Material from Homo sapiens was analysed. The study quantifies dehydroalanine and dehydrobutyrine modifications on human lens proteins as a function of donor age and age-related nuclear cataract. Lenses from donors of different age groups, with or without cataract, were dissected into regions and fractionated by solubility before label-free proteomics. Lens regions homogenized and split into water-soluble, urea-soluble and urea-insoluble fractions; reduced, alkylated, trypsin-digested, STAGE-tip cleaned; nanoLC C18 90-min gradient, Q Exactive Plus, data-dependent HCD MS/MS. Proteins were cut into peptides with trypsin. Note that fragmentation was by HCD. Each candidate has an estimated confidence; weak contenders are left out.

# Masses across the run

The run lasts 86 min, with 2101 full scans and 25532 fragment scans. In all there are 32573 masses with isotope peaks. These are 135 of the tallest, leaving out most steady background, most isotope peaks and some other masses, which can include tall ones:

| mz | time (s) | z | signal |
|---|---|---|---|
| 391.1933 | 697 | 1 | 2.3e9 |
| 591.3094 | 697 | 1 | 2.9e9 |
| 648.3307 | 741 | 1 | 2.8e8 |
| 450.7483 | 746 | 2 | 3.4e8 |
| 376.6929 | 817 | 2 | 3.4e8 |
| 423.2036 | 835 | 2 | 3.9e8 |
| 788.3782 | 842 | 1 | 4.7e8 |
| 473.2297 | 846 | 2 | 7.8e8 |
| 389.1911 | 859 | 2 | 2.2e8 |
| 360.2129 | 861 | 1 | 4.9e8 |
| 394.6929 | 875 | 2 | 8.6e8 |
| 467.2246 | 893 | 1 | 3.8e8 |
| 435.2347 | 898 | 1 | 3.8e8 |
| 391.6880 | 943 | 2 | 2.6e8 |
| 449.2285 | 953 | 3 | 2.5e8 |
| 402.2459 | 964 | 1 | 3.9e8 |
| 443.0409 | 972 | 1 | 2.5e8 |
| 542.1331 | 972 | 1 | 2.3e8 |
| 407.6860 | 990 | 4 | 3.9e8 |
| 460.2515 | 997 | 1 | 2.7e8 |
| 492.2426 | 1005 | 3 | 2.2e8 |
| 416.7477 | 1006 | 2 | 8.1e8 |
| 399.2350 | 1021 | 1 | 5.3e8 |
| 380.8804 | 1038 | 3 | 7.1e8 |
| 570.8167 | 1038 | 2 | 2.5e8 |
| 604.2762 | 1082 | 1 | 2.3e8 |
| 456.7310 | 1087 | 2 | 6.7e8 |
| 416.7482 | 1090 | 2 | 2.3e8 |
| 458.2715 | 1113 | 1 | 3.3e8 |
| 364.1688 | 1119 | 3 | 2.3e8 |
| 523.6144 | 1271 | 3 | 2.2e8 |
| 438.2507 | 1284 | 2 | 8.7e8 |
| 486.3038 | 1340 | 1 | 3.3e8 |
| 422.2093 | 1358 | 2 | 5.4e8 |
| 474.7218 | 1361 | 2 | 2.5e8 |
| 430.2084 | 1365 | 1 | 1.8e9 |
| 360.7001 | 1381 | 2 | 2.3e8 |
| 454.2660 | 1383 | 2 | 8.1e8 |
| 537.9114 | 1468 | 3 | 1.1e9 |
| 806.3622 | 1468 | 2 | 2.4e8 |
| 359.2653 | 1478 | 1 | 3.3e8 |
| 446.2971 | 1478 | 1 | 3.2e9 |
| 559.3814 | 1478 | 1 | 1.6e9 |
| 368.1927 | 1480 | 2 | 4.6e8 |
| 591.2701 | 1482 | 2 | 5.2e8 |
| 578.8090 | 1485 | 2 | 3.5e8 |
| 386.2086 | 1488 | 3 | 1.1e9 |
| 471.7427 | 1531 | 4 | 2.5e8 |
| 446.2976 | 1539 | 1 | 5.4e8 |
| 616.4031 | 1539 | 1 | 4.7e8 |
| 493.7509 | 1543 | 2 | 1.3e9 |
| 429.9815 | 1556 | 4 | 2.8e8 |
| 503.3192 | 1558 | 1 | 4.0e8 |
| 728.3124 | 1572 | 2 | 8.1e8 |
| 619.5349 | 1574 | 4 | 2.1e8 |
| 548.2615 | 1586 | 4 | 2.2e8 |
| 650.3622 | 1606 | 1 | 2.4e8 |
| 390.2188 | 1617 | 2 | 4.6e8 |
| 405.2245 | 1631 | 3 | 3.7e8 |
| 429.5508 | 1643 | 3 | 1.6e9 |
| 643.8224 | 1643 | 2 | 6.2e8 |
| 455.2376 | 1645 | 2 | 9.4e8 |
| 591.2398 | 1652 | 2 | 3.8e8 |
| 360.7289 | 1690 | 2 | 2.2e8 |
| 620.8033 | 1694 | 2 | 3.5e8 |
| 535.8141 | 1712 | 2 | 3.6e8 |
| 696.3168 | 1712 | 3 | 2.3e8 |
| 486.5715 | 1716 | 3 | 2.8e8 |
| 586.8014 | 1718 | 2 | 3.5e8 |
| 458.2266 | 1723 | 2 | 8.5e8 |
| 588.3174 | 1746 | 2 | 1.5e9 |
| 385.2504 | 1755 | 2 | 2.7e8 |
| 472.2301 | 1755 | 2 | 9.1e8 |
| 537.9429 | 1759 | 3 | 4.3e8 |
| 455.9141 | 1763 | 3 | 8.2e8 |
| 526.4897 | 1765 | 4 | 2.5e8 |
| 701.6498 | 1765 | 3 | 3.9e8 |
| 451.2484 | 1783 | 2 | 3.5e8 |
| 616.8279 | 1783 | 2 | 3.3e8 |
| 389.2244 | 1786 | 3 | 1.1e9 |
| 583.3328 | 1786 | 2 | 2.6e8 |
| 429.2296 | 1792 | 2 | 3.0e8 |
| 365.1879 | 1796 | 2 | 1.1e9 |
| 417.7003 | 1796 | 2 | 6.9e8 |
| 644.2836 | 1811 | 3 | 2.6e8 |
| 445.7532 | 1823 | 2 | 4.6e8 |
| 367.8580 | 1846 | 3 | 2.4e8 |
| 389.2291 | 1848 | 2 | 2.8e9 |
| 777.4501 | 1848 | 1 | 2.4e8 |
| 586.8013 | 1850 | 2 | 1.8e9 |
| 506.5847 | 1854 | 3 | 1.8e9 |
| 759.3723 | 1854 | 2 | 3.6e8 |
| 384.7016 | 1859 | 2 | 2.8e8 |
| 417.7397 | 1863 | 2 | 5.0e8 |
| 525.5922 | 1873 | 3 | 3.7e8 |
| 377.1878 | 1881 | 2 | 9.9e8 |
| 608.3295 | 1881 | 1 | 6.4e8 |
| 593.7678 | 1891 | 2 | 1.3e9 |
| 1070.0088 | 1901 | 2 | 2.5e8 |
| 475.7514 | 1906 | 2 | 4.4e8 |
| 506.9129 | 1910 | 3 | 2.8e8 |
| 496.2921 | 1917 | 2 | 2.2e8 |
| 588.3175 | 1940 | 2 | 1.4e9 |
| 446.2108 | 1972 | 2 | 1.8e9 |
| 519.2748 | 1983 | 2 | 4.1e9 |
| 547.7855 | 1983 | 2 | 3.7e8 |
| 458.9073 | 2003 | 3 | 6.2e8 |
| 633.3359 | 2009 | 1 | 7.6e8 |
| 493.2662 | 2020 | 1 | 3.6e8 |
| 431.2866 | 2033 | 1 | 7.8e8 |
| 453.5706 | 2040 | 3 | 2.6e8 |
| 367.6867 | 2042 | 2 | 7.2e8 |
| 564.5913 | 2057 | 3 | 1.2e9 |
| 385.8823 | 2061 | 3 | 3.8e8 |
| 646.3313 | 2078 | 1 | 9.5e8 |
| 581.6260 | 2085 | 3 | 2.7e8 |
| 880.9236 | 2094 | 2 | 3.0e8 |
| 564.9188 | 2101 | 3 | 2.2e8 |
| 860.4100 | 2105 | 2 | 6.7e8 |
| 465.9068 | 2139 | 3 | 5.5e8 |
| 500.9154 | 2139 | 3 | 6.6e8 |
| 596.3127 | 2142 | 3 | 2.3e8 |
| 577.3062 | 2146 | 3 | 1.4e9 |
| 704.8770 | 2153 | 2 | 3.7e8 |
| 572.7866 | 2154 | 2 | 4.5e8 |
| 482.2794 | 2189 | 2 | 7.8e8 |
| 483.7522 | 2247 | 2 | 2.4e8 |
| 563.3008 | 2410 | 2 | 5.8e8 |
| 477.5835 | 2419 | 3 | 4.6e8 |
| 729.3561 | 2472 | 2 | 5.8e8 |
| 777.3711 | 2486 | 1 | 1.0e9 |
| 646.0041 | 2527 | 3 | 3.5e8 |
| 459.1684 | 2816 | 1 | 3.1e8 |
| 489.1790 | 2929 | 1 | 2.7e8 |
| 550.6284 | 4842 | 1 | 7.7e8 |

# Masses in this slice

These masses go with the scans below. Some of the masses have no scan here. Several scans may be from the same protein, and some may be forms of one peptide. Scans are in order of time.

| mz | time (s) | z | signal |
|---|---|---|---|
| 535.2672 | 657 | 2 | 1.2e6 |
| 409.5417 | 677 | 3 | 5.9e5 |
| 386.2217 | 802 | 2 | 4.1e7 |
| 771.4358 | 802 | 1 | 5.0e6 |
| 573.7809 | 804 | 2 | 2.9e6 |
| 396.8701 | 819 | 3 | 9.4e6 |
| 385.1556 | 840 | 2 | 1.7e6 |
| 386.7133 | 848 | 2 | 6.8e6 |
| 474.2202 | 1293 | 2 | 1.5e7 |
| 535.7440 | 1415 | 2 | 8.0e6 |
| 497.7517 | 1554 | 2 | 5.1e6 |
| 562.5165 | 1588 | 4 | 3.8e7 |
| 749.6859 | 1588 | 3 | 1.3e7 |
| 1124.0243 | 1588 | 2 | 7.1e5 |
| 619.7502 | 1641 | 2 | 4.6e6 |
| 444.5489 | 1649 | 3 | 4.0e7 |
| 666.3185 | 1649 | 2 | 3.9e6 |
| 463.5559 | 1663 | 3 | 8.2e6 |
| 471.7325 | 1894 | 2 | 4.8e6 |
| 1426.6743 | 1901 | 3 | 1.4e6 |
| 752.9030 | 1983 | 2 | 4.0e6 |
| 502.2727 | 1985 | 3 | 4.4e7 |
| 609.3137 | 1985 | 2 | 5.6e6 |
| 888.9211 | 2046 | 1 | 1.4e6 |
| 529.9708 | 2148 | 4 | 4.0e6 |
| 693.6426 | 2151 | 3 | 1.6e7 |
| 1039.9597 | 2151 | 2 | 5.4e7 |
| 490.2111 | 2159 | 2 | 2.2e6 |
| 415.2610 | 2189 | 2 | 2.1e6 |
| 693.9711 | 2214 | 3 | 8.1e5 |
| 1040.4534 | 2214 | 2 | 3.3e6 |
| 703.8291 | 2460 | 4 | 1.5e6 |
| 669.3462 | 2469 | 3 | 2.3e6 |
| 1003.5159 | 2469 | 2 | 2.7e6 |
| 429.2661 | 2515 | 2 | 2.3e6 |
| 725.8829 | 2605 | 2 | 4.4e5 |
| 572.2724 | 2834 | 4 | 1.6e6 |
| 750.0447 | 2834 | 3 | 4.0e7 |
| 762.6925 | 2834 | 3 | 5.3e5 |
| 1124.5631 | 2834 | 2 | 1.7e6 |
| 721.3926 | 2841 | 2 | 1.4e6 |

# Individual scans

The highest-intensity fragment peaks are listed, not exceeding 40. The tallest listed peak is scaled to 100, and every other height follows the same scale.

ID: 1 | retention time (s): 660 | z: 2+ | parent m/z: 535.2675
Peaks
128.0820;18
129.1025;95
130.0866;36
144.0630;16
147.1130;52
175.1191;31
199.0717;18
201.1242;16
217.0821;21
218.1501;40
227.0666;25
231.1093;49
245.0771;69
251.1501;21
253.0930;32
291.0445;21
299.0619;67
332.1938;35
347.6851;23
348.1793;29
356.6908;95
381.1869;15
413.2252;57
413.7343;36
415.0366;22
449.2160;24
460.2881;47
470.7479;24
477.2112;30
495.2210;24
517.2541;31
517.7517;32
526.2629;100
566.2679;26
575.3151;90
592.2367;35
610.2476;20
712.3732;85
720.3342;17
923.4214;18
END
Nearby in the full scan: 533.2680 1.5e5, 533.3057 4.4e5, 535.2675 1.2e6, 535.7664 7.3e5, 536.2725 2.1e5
Top candidate: EDIHDKNAK - very strong
Marked peaks:
ion	m/z
y_1-H2O	129.1025
y_1-NH3	130.0866
y_1	147.1130
y_2-NH3	201.1242
a_2	217.0821
y_2	218.1501
b_2-H2O	227.0666
b_2	245.0771
internal IH	251.1501
internal HD	253.0930
y_3	332.1938
y_6-H2O^2	347.6851
y_6-NH3^2	348.1793
y_6^2	356.6908
internal HDK	381.1869
y_4	460.2881
y_8^2	470.7479
b_4-H2O	477.2112
b_4	495.2210
prec-H2O^2	526.2629
y_5	575.3151
b_5-H2O	592.2367
b_5	610.2476
y_6	712.3732
b_6-H2O	720.3342
b_8	923.4214

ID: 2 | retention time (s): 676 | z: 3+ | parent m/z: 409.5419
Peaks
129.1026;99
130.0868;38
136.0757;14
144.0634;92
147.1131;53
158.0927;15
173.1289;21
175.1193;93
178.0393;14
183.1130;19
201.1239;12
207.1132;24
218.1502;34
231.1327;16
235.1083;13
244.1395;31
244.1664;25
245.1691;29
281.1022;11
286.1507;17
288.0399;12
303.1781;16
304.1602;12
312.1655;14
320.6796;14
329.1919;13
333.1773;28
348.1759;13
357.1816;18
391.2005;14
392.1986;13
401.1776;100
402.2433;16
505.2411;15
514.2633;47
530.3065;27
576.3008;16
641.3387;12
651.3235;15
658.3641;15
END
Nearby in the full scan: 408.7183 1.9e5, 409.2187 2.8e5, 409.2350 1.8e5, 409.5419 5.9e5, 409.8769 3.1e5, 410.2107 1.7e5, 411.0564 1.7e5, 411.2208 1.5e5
Top candidate: REDIHDKN[Deamidated]AK - very strong
Marked peaks:
ion	m/z
y_1-H2O	129.1026
y_1-NH3	130.0868
y_1	147.1131
y_2-NH3	201.1239
y_2	218.1502
b_2	286.1507
y_3	333.1773
y_6-H2O^2	348.1759
y_6^2	357.1816
b_3	401.1776
b_8^2	505.2411
b_4	514.2633
y_5	576.3008
b_5	651.3235

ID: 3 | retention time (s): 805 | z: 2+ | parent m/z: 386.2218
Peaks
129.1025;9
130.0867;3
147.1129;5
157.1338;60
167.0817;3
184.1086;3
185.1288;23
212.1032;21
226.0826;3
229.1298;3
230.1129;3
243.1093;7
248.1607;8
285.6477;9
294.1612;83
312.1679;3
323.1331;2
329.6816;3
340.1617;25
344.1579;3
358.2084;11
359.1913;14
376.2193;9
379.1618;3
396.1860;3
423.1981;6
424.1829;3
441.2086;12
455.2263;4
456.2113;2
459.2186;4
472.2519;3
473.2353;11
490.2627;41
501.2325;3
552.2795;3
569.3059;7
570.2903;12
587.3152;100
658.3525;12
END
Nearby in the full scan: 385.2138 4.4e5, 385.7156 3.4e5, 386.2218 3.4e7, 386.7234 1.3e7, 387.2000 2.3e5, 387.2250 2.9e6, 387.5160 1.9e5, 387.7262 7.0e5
Top candidate: LAPNQTK - very strong
Marked peaks:
ion	m/z
y_1-H2O	129.1025
y_1-NH3	130.0867
y_1	147.1129
a_2	157.1338
internal PN-CO	184.1086
b_2	185.1288
internal PN	212.1032
internal QT	230.1129
internal NQ	243.1093
y_2	248.1607
y_5-NH3^2	285.6477
y_5^2	294.1612
y_6^2	329.6816
internal PNQ	340.1617
internal NQT	344.1579
y_3-H2O	358.2084
y_3-NH3	359.1913
y_3	376.2193
internal PNQT	441.2086
y_4-H2O	472.2519
y_4-NH3	473.2353
y_4	490.2627
y_5-H2O	569.3059
y_5-NH3	570.2903
y_5	587.3152
y_6	658.3525

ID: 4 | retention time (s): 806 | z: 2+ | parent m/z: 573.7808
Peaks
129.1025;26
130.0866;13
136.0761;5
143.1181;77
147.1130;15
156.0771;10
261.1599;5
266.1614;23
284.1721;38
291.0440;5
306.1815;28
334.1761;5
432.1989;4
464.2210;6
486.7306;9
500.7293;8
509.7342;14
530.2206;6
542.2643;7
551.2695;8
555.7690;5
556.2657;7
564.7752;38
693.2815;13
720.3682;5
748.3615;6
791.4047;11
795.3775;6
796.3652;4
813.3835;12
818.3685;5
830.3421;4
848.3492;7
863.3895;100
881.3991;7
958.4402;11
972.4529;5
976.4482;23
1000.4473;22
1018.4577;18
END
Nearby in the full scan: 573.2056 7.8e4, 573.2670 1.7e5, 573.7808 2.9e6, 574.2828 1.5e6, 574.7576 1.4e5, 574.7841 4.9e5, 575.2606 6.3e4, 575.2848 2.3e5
Top candidate: [Carbamidomethyl]-LYEREDHK - moderate
Marked peaks:
ion	m/z
y_1-H2O	129.1025
y_1-NH3	130.0866
immonium Y	136.0761
a_1	143.1181
y_1	147.1130
y_2-H2O	266.1614
y_2	284.1721
a_2	306.1815
b_2	334.1761
b_6^2	432.1989
b_7^2	500.7293
internal ERED	530.2206
prec-H2O^2	564.7752
a_5	720.3682
b_5	748.3615
y_6-H2O	795.3775
y_6-NH3	796.3652
y_6	813.3835
b_6	863.3895
y_7-H2O	958.4402
a_7	972.4529
y_7	976.4482
b_7	1000.4473

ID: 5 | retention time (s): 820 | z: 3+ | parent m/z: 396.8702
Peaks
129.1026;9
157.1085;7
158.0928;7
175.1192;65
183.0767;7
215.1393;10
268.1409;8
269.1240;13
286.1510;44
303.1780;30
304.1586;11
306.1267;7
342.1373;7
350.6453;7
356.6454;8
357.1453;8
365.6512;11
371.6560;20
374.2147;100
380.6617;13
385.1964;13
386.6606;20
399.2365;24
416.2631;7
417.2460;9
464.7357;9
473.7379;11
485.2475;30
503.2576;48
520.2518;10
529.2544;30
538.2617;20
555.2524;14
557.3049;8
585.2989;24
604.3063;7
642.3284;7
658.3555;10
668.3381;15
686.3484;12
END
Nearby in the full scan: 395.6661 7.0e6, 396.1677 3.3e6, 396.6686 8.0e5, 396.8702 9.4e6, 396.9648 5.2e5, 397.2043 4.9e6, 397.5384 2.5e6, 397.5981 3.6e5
Top candidate: unidentified

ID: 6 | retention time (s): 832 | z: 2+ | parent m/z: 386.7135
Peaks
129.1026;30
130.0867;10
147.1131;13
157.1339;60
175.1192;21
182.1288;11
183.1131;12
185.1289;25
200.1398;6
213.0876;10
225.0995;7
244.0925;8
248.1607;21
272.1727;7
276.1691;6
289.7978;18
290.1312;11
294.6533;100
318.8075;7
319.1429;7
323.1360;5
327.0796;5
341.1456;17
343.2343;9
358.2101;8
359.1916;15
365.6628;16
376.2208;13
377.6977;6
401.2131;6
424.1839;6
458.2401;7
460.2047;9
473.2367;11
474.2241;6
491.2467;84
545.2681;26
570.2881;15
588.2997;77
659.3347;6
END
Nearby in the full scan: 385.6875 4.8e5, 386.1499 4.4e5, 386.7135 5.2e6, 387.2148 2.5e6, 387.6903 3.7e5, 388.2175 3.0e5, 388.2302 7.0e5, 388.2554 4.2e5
Compared with scan 3, this peptide measures about 0.98 Da heavier. Shared peaks include that scan's b_2, y_1, y_2 and y_3. Shifted by that mass, divided by the ion's charge: scan 3's y_4 to 491.2467, y_5 to 588.2997, y_5^2 to 294.6533, y_6 to 659.3347.
Top candidate: LAPN[Deamidated]QTK - very strong
Marked peaks:
ion	m/z
y_1-H2O	129.1026
y_1-NH3	130.0867
y_1	147.1131
a_2	157.1339
b_2	185.1289
internal PN[Deamidated]	213.0876
internal N[Deamidated]Q	244.0925
y_2	248.1607
y_5^2	294.6533
internal PN[Deamidated]Q	341.1456
y_3-H2O	358.2101
y_3-NH3	359.1916
y_3	376.2208
y_4-H2O	473.2367
y_4-NH3	474.2241
y_4	491.2467
y_5-H2O	570.2881
y_5	588.2997
y_6	659.3347

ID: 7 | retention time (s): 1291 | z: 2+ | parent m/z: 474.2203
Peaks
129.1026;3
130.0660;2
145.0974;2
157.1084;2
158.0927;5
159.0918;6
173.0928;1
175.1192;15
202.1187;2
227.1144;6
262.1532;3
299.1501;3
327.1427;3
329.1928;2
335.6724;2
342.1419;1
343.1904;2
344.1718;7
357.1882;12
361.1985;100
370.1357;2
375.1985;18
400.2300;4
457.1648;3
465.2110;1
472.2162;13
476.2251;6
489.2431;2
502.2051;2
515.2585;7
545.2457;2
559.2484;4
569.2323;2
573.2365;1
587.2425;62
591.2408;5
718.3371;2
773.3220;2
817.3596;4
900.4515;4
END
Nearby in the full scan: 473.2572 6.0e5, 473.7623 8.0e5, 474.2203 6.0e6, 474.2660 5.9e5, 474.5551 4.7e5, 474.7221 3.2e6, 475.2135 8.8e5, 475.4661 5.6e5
Top candidate: FLNNFDR with a sodium ion in place of a proton (+21.982 Da) (unlocalised) - strong
Marked peaks:
ion	m/z
y_1-H2O	157.1084
y_1-NH3	158.0927
y_1	175.1192
b_3-H2O	357.1882
b_3	375.1985
prec-H2O^2	465.2110
b_4-NH3	472.2162
b_4	489.2431
y_4	573.2365
b_6	773.3220

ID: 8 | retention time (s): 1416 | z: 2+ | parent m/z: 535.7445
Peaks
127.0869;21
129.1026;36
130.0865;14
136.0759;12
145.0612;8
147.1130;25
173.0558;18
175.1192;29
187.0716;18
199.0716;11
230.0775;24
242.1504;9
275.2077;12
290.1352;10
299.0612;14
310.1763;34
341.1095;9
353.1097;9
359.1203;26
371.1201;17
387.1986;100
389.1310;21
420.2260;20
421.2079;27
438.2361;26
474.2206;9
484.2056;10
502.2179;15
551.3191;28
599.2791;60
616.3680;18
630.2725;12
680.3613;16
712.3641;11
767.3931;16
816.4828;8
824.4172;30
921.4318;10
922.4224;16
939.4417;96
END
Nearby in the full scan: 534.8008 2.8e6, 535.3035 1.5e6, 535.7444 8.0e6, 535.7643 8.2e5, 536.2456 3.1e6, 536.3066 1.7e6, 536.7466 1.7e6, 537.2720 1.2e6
Top candidate: MN[Deamidated]GSEIQYK - very strong
Marked peaks:
ion	m/z
y_1-H2O	129.1026
y_1-NH3	130.0865
immonium Y	136.0759
y_1	147.1130
y_2	310.1763
internal N[Deamidated]GSE	389.1310
y_3-H2O	420.2260
y_3-NH3	421.2079
y_3	438.2361
y_4	551.3191
y_5	680.3613
y_6	767.3931
y_7	824.4172
y_8-H2O	921.4318
y_8-NH3	922.4224
y_8	939.4417

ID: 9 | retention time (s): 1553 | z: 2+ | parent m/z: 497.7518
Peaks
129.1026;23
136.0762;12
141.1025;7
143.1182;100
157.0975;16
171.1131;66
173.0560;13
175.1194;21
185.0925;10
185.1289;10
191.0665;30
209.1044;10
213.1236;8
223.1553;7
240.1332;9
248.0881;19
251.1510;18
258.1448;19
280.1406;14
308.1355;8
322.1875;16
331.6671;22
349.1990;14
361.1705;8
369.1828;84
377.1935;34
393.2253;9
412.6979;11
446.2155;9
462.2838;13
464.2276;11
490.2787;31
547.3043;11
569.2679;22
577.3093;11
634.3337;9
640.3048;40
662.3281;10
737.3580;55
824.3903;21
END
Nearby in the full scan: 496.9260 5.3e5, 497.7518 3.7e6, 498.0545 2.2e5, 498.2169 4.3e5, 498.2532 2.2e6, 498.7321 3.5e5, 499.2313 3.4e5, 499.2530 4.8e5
Top candidate: GLSPAAHLGDG - very strong
Marked peaks:
ion	m/z
a_2	143.1182
internal SP-CO	157.0975
b_2	171.1131
y_2-H2O	173.0560
internal SP	185.0925
y_2	191.0665
internal AH	209.1044
internal HL-CO	223.1553
b_3-H2O	240.1332
y_3	248.0881
internal HL	251.1510
b_3	258.1448
internal AAH	280.1406
internal AHL	322.1875
y_4	361.1705
y_8^2	369.1828
internal PAAH	377.1935
internal AAHL	393.2253
y_9^2	412.6979
internal PAAHL	490.2787
y_6	569.2679
b_7	634.3337
y_7	640.3048
y_8	737.3580
y_9	824.3903

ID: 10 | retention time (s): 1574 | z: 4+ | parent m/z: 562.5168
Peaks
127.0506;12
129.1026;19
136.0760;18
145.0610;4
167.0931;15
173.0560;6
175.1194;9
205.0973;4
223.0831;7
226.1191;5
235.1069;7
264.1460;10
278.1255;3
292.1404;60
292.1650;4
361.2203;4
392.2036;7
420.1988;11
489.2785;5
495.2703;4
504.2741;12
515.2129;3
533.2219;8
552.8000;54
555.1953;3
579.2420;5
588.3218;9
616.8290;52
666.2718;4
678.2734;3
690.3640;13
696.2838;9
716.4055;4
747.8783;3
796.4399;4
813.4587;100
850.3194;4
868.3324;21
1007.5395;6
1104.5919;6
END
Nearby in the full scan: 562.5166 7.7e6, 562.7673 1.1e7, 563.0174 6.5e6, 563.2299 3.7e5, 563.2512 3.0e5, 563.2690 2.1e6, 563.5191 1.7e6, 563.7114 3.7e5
Top candidate: GDYKDSSDFGAPH[Carbamidomethyl]PQVQSVR - strong
Marked peaks:
ion	m/z
immonium Y	136.0760
a_2	145.0610
b_2	173.0560
y_1	175.1194
internal FG	205.0973
internal PQ	226.1191
internal PH[Carbamidomethyl]-CO	264.1460
internal PH[Carbamidomethyl]	292.1404
internal YK	292.1650
y_3	361.2203
internal H[Carbamidomethyl]PQ	420.1988
y_4	489.2785
y_8-H2O^2	495.2703
y_8^2	504.2741
y_9^2	552.8000
b_5	579.2420
y_10^2	588.3218
y_11^2	616.8290
b_6	666.2718
y_12^2	690.3640
y_6	716.4055
y_13^2	747.8783
y_7-NH3	796.4399
y_7	813.4587
b_8-H2O	850.3194
b_8	868.3324
y_8	1007.5395
y_9	1104.5919

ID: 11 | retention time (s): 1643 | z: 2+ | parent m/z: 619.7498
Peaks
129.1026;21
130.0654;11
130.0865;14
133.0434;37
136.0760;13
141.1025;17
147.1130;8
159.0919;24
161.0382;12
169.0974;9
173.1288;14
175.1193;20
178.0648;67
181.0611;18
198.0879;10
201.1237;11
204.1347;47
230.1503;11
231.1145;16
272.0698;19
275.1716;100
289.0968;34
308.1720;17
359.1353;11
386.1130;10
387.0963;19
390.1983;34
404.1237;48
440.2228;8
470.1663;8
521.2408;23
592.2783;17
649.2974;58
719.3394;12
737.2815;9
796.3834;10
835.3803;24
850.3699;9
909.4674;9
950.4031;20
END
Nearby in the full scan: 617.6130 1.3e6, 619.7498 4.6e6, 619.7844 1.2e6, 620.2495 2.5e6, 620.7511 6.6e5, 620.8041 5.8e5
Top candidate: C[Carbamidomethyl]QDWGAMD[Carbamidomethyl]AK - weak
Marked peaks:
ion	m/z
y_1-H2O	129.1026
y_1-NH3	130.0865
a_1	133.0434
y_1	147.1130
immonium W	159.0919
y_2-NH3	201.1237
b_2-NH3	272.0698
b_2	289.0968
internal DWG	359.1353
b_3-H2O	386.1130
b_3-NH3	387.0963
y_3	390.1983
b_3	404.1237
y_4	521.2408
y_5	592.2783
y_6	649.2974
y_7	835.3803
y_8	950.4031

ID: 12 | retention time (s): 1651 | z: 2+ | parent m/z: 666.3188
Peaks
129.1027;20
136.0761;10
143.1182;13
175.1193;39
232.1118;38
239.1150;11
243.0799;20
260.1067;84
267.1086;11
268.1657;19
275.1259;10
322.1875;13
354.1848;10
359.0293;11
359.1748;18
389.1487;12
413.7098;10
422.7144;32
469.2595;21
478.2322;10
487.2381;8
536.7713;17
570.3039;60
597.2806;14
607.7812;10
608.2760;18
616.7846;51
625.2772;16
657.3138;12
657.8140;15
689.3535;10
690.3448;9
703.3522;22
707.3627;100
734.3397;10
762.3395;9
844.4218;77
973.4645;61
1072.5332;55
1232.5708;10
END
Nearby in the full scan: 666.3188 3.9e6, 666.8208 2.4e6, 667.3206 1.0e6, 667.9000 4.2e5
Top candidate: VC[Carbamidomethyl]VEHHTFFR - very strong
Marked peaks:
ion	m/z
y_1	175.1193
a_2	232.1118
internal HT	239.1150
b_2	260.1067
internal EH	267.1086
internal HH	275.1259
y_2	322.1875
y_5^2	354.1848
b_3	359.1748
internal C[Carbamidomethyl]VE	389.1487
y_6-H2O^2	413.7098
y_6^2	422.7144
y_3	469.2595
y_7-H2O^2	478.2322
y_7^2	487.2381
y_8^2	536.7713
y_4	570.3039
a_5	597.2806
y_9-H2O^2	607.7812
y_9-NH3^2	608.2760
y_9^2	616.7846
b_5	625.2772
prec-H2O^2	657.3138
prec-H2O^2 M+1	657.8140
y_5-H2O	689.3535
y_5	707.3627
a_6	734.3397
b_6	762.3395
y_6	844.4218
y_7	973.4645
y_8	1072.5332
y_9	1232.5708

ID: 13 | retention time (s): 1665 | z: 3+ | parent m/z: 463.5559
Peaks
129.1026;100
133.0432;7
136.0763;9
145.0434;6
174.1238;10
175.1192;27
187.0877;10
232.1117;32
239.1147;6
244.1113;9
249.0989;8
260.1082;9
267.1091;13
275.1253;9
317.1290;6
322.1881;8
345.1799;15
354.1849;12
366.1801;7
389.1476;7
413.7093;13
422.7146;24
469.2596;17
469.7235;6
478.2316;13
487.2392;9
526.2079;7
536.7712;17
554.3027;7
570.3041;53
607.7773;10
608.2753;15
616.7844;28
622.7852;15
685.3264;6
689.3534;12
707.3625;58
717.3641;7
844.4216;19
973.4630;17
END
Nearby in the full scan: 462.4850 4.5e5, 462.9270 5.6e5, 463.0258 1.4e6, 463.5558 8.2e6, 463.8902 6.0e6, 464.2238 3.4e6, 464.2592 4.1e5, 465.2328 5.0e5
Compared with scan 12, the neutral mass is about 57.02 Da heavier. Recurring here: that scan's y_5, y_5^2, y_6, y_6^2, y_7, y_7^2, y_8^2 and y_9^2. Moved by the same mass: scan 12's b_2 to 317.1290.
Top candidate: [Carbamidomethyl]-VC[Carbamidomethyl]VEHHTFFR - strong
Marked peaks:
ion	m/z
a_1	129.1026
immonium C(cam)	133.0432
y_1	175.1192
internal C[Carbamidomethyl]V-CO	232.1117
internal HT	239.1147
internal EH-H2O	249.0989
internal C[Carbamidomethyl]V	260.1082
internal EH	267.1091
internal HH	275.1253
b_2	317.1290
y_2	322.1881
y_5-H2O^2	345.1799
y_5^2	354.1849
internal VEH	366.1801
internal C[Carbamidomethyl]VE	389.1476
y_6-H2O^2	413.7093
y_6^2	422.7146
y_3	469.2596
y_7-H2O^2	478.2316
y_7^2	487.2392
internal C[Carbamidomethyl]VEH	526.2079
y_8^2	536.7712
y_4	570.3041
b_9^2	607.7773
y_9-NH3^2	608.2753
y_9^2	616.7844
y_5-H2O	689.3534
y_5	707.3625
y_6	844.4216
y_7	973.4630

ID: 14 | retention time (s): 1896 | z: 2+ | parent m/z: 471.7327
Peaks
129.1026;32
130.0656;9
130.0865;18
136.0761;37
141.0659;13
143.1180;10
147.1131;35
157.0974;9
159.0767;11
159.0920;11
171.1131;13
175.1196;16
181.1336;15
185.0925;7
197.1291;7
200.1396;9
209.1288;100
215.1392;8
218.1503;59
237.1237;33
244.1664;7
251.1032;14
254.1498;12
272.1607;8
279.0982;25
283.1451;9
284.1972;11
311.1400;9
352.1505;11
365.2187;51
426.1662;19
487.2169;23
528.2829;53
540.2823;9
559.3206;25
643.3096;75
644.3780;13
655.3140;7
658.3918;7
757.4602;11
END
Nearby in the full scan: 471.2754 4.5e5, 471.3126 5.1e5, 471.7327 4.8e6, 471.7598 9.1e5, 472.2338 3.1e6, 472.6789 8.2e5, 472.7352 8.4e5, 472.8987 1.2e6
Top candidate: no peptide assigned

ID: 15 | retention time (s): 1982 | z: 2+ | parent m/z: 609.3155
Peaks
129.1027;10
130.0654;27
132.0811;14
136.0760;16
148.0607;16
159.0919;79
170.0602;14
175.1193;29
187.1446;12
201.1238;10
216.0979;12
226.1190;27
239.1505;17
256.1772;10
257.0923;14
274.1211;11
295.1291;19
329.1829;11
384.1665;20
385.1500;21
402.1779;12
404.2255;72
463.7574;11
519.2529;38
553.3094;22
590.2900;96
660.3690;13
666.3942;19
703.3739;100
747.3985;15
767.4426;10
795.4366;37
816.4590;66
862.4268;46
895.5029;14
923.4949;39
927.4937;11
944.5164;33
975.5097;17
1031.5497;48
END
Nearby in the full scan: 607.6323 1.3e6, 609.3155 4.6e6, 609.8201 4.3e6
Top candidate: WSQLLAN[Deamidated]SAAR - very strong
Marked peaks:
ion	m/z
immonium W	159.0919
y_1	175.1193
internal SQ	216.0979
b_2	274.1211
internal SQL	329.1829
b_3-H2O	384.1665
b_3-NH3	385.1500
b_3	402.1779
y_4	404.2255
y_9-H2O^2	463.7574
y_5	519.2529
y_6	590.2900
y_7	703.3739
y_8	816.4590
y_9-NH3	927.4937
y_9	944.5164
y_10	1031.5497

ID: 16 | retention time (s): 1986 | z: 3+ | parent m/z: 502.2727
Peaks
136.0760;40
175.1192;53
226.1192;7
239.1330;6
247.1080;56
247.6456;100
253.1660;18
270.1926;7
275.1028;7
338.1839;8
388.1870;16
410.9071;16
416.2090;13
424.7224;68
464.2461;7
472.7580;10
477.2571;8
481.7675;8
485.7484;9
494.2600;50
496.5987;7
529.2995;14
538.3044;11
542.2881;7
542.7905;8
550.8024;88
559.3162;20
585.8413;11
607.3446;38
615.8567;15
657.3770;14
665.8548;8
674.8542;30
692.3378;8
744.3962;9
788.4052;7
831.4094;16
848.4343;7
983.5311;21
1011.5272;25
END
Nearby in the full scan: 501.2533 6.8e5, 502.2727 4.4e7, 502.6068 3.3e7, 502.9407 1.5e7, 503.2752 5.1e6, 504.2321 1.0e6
Top candidate: [Gln->pyro-Glu]-QYLLRPQEYRR - very strong
Marked peaks:
ion	m/z
immonium Y	136.0760
y_1	175.1192
internal PQ	226.1192
y_3-NH3^2	239.1330
a_2	247.1080
y_3^2	247.6456
internal LR	270.1926
b_2	275.1028
b_3	388.1870
y_9^3	410.9071
y_6-NH3^2	416.2090
y_6^2	424.7224
y_3-NH3	477.2571
y_7-NH3^2	494.2600
prec-NH3^3	496.5987
y_8-NH3^2	550.8024
y_8^2	559.3162
y_9-NH3^2	607.3446
y_9^2	615.8567
b_5	657.3770
b_10^2	665.8548
y_6-NH3	831.4094
y_6	848.4343
a_8	983.5311
b_8	1011.5272

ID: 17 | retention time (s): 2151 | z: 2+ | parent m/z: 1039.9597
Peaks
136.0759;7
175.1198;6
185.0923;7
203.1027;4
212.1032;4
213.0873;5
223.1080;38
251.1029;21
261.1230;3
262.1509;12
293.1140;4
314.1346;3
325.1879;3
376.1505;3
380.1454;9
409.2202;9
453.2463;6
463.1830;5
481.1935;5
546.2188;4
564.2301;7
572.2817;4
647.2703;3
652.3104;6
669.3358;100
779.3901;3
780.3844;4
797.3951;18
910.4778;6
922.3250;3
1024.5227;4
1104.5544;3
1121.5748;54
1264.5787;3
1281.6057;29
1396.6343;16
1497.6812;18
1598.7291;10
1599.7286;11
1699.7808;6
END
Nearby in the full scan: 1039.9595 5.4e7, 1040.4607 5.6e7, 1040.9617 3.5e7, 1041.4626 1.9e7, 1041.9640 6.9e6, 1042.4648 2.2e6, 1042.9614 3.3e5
Top candidate: SYETTTDC[Carbamidomethyl]PNLQPYFSR - very strong
Marked peaks:
ion	m/z
immonium Y	136.0759
y_1	175.1198
internal TT-H2O	185.0923
internal TT	203.1027
internal PN	212.1032
a_2	223.1080
b_2	251.1029
internal PY	261.1230
y_2	262.1509
internal YE	293.1140
internal PNL	325.1879
b_3	380.1454
y_3	409.2202
internal PNLQ	453.2463
b_4-H2O	463.1830
b_4	481.1935
b_5-H2O	564.2301
y_4	572.2817
y_5-NH3	652.3104
y_5	669.3358
y_6-H2O	779.3901
y_6	797.3951
y_7	910.4778
y_8	1024.5227
y_9-NH3	1104.5544
y_9	1121.5748
y_10-NH3	1264.5787
y_10	1281.6057
y_11	1396.6343
y_12	1497.6812
y_13	1598.7291
y_13 M+1	1599.7286
y_14	1699.7808

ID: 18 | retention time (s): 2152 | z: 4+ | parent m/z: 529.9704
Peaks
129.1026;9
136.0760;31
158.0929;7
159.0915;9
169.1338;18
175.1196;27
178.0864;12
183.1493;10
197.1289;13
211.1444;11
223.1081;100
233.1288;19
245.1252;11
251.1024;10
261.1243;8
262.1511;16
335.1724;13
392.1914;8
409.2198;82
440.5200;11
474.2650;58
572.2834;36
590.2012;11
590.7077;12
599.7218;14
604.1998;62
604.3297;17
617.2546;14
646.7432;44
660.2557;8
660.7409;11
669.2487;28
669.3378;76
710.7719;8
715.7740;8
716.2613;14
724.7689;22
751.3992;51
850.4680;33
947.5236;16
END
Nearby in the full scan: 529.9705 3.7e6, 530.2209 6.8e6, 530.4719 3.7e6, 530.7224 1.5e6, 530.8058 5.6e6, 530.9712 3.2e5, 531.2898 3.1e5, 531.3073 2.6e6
Top candidate: SYETTTDC[Carbamidomethyl]PNLQPYFSR + a calcium ion in place of two protons (+37.947 Da) (site open) - weak
Marked peaks:
ion	m/z
immonium Y	136.0760
y_1-NH3	158.0929
y_1	175.1196
a_2	223.1081
internal PY-CO	233.1288
y_2-NH3	245.1252
b_2	251.1024
internal PY	261.1243
y_2	262.1511
y_5^2	335.1724
y_3-NH3	392.1914
y_3	409.2198
y_4	572.2834
y_5	669.3378

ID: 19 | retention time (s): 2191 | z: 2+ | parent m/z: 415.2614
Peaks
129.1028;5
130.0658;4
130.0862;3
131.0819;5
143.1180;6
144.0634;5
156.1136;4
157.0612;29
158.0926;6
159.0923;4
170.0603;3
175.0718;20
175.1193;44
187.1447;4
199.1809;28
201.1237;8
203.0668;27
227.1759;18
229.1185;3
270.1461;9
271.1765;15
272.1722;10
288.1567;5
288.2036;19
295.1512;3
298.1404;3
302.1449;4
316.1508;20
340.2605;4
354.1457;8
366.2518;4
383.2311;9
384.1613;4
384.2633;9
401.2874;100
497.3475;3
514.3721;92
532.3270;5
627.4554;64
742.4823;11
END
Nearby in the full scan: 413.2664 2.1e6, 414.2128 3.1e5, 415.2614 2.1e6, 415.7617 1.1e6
Top candidate: SDLILIR - very strong
Marked peaks:
ion	m/z
y_1-NH3	158.0926
a_2	175.0718
y_1	175.1193
internal LI-CO	199.1809
internal DL-CO	201.1237
b_2	203.0668
internal LI	227.1759
internal DL	229.1185
y_2-NH3	271.1765
a_3	288.1567
y_2	288.2036
b_3-H2O	298.1404
b_3	316.1508
internal LIL	340.2605
y_3-NH3	384.2633
y_3	401.2874
y_4-NH3	497.3475
y_4	514.3721
y_5	627.4554
y_6	742.4823

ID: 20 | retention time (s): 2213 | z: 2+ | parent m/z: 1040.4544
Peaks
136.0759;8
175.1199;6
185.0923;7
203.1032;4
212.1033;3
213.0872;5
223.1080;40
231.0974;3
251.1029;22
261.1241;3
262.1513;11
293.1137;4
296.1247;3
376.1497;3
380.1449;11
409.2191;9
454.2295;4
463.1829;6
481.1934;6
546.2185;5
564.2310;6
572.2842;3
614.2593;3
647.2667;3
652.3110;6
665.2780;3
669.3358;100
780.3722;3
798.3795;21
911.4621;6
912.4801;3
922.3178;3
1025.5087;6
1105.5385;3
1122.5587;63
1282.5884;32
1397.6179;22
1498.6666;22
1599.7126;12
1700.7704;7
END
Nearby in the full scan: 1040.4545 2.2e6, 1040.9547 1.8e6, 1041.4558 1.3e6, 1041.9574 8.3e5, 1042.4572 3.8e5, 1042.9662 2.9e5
Compared with scan 17, the neutral mass is about 0.99 Da heavier. The peaks in common include that scan's b_2, b_3, b_4, y_1, y_2, y_3, y_4 and y_5. Shifted by that mass: that scan's y_6 to 798.3795, y_7 to 911.4621, y_8 to 1025.5087, y_9 to 1122.5587, y_10 to 1282.5884.
Top candidate: SYETTTDC[Carbamidomethyl]PNLQ[Deamidated]PYFSR - very strong
Marked peaks:
ion	m/z
immonium Y	136.0759
y_1	175.1199
internal TT-H2O	185.0923
internal TT	203.1032
internal PN	212.1033
internal ET-H2O	213.0872
a_2	223.1080
internal ET	231.0974
b_2	251.1029
internal PY	261.1241
y_2	262.1513
internal YE	293.1137
b_3	380.1449
y_3	409.2191
internal PNLQ[Deamidated]	454.2295
b_4-H2O	463.1829
b_4	481.1934
b_5-H2O	564.2310
y_4	572.2842
y_5-NH3	652.3110
b_6-H2O	665.2780
y_5	669.3358
y_6-H2O	780.3722
y_6	798.3795
y_7	911.4621
y_8	1025.5087
y_9-NH3	1105.5385
y_9	1122.5587
y_10	1282.5884
y_11	1397.6179
y_12	1498.6666
y_13	1599.7126
y_14	1700.7704

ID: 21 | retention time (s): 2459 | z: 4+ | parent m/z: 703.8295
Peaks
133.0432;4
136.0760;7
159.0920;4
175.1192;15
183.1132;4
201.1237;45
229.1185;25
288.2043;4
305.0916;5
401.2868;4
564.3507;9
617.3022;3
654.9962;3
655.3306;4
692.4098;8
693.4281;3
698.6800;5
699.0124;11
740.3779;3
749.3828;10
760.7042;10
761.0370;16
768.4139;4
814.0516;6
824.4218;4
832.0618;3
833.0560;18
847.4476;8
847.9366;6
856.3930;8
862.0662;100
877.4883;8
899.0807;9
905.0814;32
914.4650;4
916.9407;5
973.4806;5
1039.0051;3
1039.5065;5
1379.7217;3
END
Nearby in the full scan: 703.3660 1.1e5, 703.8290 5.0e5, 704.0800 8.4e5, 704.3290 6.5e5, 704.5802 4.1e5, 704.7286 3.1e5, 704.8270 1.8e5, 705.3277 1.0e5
Top candidate: no peptide assigned

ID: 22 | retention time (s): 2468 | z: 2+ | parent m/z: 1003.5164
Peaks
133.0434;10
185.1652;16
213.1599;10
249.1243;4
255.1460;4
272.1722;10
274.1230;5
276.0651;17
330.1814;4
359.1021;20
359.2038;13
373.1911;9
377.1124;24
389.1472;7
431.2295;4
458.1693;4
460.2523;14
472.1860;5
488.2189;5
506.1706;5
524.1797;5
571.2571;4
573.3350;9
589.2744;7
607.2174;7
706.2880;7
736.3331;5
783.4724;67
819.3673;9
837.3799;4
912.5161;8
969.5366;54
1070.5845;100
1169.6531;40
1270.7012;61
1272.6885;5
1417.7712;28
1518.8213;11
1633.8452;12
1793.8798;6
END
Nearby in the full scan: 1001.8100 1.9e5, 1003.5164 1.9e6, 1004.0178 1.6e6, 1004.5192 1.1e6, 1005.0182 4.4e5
Top candidate: VIC[Carbamidomethyl]DTFTVTGEPLLTSPR - very strong
Marked peaks:
ion	m/z
immonium C(cam)	133.0434
a_2	185.1652
b_2	213.1599
internal TF	249.1243
y_2-NH3	255.1460
y_2	272.1722
internal IC[Carbamidomethyl]	274.1230
internal C[Carbamidomethyl]D	276.0651
internal C[Carbamidomethyl]DT-H2O	359.1021
y_3	359.2038
b_3	373.1911
internal C[Carbamidomethyl]DT	377.1124
internal IC[Carbamidomethyl]D	389.1472
y_4	460.2523
b_4	488.2189
internal C[Carbamidomethyl]DTF	524.1797
b_5-H2O	571.2571
y_5	573.3350
b_6	736.3331
y_7	783.4724
b_7-H2O	819.3673
b_7	837.3799
y_8	912.5161
y_9	969.5366
y_10	1070.5845
y_11	1169.6531
y_12	1270.7012
y_13	1417.7712
y_14	1518.8213
y_15	1633.8452
y_16	1793.8798

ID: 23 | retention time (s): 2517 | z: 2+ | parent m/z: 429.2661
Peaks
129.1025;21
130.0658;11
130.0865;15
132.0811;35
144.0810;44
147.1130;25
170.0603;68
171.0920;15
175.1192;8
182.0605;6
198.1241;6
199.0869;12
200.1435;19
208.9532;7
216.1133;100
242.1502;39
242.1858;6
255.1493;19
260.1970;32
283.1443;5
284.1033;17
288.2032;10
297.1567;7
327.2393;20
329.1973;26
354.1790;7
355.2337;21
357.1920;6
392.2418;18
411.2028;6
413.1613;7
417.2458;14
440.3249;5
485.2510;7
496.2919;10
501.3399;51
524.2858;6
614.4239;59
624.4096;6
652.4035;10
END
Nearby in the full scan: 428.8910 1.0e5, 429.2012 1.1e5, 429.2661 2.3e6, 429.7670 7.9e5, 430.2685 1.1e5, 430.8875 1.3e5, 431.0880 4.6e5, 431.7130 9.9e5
Top candidate: [Carbamidomethyl]-WLAGLLK - strong
Marked peaks:
ion	m/z
y_1-H2O	129.1025
y_1-NH3	130.0865
y_1	147.1130
a_1	216.1133
internal LAG	242.1502
y_2-H2O	242.1858
y_2	260.1970
a_2	329.1973
internal LAGL	355.2337
b_2	357.1920
b_4	485.2510
y_5	501.3399
y_6	614.4239

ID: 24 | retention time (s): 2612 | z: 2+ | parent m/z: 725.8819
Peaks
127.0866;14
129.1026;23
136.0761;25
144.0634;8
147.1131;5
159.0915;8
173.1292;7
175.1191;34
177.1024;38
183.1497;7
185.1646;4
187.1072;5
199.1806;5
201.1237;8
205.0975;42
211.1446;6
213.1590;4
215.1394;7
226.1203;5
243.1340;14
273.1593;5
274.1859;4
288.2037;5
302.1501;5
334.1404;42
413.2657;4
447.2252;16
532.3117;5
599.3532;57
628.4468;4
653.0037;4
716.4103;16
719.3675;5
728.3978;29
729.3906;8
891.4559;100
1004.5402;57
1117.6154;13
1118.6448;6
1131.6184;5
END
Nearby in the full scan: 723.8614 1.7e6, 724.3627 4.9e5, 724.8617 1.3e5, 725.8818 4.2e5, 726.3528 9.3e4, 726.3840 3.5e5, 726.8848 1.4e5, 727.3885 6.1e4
Top candidate: GFELLYQ[Deamidated]PEVVR - very strong
Marked peaks:
ion	m/z
immonium Y	136.0761
y_1	175.1191
a_2	177.1024
b_2	205.0975
internal EL-CO	215.1394
internal EL	243.1340
y_2	274.1859
b_3	334.1404
b_4	447.2252
y_5	599.3532
y_6	728.3978
y_7	891.4559
y_8	1004.5402
y_9	1117.6154

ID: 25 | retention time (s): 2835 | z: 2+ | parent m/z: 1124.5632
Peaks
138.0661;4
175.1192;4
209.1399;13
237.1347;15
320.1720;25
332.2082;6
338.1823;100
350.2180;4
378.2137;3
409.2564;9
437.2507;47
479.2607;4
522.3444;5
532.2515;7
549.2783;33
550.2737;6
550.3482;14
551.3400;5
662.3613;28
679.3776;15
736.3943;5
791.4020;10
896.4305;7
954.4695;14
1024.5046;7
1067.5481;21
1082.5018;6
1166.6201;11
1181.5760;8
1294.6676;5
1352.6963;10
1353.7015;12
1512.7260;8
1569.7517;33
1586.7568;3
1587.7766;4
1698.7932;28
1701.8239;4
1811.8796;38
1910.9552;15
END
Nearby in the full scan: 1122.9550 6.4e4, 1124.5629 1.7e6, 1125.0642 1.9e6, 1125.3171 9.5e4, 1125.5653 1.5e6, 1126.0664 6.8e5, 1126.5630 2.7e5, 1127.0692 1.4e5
Top candidate: SLHVLEGC[Carbamidomethyl]WVLYELPNYR - very strong
Marked peaks:
ion	m/z
y_1	175.1192
internal HV-CO	209.1399
internal HV	237.1347
b_3-H2O	320.1720
b_3	338.1823
internal LHV	350.2180
a_4	409.2564
b_4	437.2507
internal HVLE	479.2607
y_4-NH3	532.2515
y_4	549.2783
y_5	662.3613
b_6	679.3776
b_7	736.3943
y_6	791.4020
b_8	896.4305
y_7	954.4695
y_16^2	1024.5046
y_8	1067.5481
b_9	1082.5018
y_9	1166.6201
b_10	1181.5760
b_11	1294.6676
y_10	1352.6963
y_10 M+1	1353.7015
y_11	1512.7260
y_12	1569.7517
b_13	1586.7568
y_13	1698.7932
y_14	1811.8796
b_16	1910.9552

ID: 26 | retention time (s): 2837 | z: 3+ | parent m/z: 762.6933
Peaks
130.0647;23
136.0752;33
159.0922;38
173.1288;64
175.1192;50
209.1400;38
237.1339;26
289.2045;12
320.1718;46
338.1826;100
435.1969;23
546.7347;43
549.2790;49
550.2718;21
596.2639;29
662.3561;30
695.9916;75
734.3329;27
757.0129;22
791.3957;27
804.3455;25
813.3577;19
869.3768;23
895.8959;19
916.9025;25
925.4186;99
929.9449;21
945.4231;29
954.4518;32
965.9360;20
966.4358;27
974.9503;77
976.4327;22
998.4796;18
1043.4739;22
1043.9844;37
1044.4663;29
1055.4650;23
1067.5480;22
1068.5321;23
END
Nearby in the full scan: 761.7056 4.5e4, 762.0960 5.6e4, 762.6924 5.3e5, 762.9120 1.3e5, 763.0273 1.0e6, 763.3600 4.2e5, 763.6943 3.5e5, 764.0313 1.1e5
Compared with scan 25, this peptide measures about 37.95 Da heavier. Shared peaks include that scan's b_3, y_1, y_4, y_5, y_6, y_7 and y_8. Moved by the same mass, divided by the ion's charge: that scan's y_16^2 to 1043.4739.
Top candidate: SLHVLEGC[Carbamidomethyl]WVLYELPNYR with a calcium ion in place of two protons (+37.947 Da); the site is not settled - strong
Marked peaks:
ion	m/z
immonium Y	136.0752
immonium W	159.0922
a_2	173.1288
y_1	175.1192
internal HV-CO	209.1400
internal HV	237.1339
b_3-H2O	320.1718
b_3	338.1826
y_3-NH3	435.1969
y_4	549.2790
y_5	662.3561
y_16^3	695.9916
prec-NH3^3	757.0129
y_6	791.3957
y_14-NH3^2	916.9025
y_14^2	925.4186
y_7	954.4518
b_16-H2O^2	965.9360
b_16-NH3^2	966.4358
b_16^2	974.9503
y_16^2	1043.4739
y_16^2 M+1	1043.9844
y_8	1067.5480

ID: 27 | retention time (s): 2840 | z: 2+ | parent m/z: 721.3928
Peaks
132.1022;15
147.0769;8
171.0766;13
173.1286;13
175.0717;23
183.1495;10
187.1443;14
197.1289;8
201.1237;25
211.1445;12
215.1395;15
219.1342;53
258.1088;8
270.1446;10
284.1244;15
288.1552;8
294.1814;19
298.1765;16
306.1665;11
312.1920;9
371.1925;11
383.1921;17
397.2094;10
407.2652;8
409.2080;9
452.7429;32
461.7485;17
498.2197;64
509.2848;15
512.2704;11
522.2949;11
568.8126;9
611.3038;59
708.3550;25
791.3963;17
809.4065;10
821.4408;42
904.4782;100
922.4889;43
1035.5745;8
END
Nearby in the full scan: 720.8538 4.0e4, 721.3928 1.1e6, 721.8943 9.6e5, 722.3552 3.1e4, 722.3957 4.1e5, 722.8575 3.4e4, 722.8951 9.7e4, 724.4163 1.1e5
Top candidate: unassigned

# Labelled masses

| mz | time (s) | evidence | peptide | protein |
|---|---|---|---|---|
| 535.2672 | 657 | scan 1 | EDIHDKNAK | EMP2 |
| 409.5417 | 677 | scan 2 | REDIHDKN[Deamidated]AK | EMP2 |
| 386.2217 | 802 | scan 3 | LAPNQTK | EPB41 |
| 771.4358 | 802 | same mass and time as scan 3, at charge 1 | LAPNQTK | EPB41 |
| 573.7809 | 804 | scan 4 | [Carbamidomethyl]-LYEREDHK (uncertain) | CRYGC, if the peptide is right |
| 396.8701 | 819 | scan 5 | not assigned | - |
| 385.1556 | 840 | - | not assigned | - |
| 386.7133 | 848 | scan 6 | LAPN[Deamidated]QTK | EPB41 |
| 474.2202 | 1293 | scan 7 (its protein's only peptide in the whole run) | FLNNFDR plus a sodium ion in place of a proton (+21.982 Da), site not determined | GBE1 (rests on one peptide) |
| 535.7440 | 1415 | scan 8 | MN[Deamidated]GSEIQYK | IFNGR1 |
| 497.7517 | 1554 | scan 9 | GLSPAAHLGDG | CERK |
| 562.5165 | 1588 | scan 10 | GDYKDSSDFGAPH[Carbamidomethyl]PQVQSVR | CRYBB2 |
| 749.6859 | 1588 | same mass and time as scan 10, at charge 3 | GDYKDSSDFGAPH[Carbamidomethyl]PQVQSVR | CRYBB2 |
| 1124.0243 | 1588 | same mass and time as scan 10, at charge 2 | GDYKDSSDFGAPH[Carbamidomethyl]PQVQSVR | CRYBB2 |
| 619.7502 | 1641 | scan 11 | C[Carbamidomethyl]QDWGAMD[Carbamidomethyl]AK (only a guess) | CRYGC, if the peptide is right |
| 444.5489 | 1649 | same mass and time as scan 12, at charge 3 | VC[Carbamidomethyl]VEHHTFFR | EPB41 (or a close relative) |
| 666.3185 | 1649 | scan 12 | VC[Carbamidomethyl]VEHHTFFR | EPB41 (or a close relative) |
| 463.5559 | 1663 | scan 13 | [Carbamidomethyl]-VC[Carbamidomethyl]VEHHTFFR | EPB41 (or a close relative) |
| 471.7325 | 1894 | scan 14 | not assigned | - |
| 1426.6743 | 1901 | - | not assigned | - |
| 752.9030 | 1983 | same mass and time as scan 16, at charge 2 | [Gln->pyro-Glu]-QYLLRPQEYRR | CRYGC |
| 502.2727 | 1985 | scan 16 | [Gln->pyro-Glu]-QYLLRPQEYRR | CRYGC |
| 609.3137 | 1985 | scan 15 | WSQLLAN[Deamidated]SAAR | SPTAN1 |
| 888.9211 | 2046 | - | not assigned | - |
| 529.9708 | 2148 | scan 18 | SYETTTDC[Carbamidomethyl]PNLQPYFSR + a calcium ion in place of two protons (+37.947 Da) (site open) (only a guess) | CRYGC, if the peptide is right |
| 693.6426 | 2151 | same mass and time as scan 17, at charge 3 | SYETTTDC[Carbamidomethyl]PNLQPYFSR | CRYGC |
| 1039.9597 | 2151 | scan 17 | SYETTTDC[Carbamidomethyl]PNLQPYFSR | CRYGC |
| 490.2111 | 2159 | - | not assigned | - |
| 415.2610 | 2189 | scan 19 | SDLILIR | CERK (or a close relative) |
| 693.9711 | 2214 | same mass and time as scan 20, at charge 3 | SYETTTDC[Carbamidomethyl]PNLQ[Deamidated]PYFSR | CRYGC |
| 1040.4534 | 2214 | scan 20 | SYETTTDC[Carbamidomethyl]PNLQ[Deamidated]PYFSR | CRYGC |
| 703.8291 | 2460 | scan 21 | not assigned | - |
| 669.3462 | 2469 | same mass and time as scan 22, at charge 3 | VIC[Carbamidomethyl]DTFTVTGEPLLTSPR | LGSN |
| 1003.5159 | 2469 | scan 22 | VIC[Carbamidomethyl]DTFTVTGEPLLTSPR | LGSN |
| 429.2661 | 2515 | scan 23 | [Carbamidomethyl]-WLAGLLK | LGSN |
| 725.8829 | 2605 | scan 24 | GFELLYQ[Deamidated]PEVVR | ARVCF |
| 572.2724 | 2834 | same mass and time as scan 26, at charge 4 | SLHVLEGC[Carbamidomethyl]WVLYELPNYR, carrying a calcium ion in place of two protons (+37.947 Da) at an undetermined site | CRYGC |
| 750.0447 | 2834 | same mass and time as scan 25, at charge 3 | SLHVLEGC[Carbamidomethyl]WVLYELPNYR | CRYGC |
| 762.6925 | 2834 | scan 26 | SLHVLEGC[Carbamidomethyl]WVLYELPNYR + a calcium ion in place of two protons (+37.947 Da) (site open) | CRYGC |
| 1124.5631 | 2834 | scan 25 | SLHVLEGC[Carbamidomethyl]WVLYELPNYR | CRYGC |
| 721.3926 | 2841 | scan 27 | not assigned | - |

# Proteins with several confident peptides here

- Scans 1 and 2: 2 peptides of Epithelial membrane protein 2 (EMP2, P54851). These scans cover residues 120-129 of its 167 residues.
- Scans 3, 6, 12 and 13: 2 peptides of Protein 4.1 (EPB41, P11171). These scans cover residues 355-361 and 479-488 of its 864 residues. 1 of the peptides could also come from a close relative.
- Scans 9 and 19: 2 peptides of Ceramide kinase (CERK, Q8TCT0). These scans cover residues 406-416 and 418-424 of its 537 residues. 1 of the peptides could also come from a close relative.
- Scans 16, 17, 20, 25 and 26: 3 peptides of Gamma-crystallin C (CRYGC, P07315). These scans cover residues 16-32, 123-140 and 143-153 of its 174 residues. Scans 4, 11 and 18 may belong here too.
- Scans 22 and 23: 2 peptides of Lengsin (LGSN, Q5TDP6). These scans cover residues 168-185 and 344-350 of its 509 residues.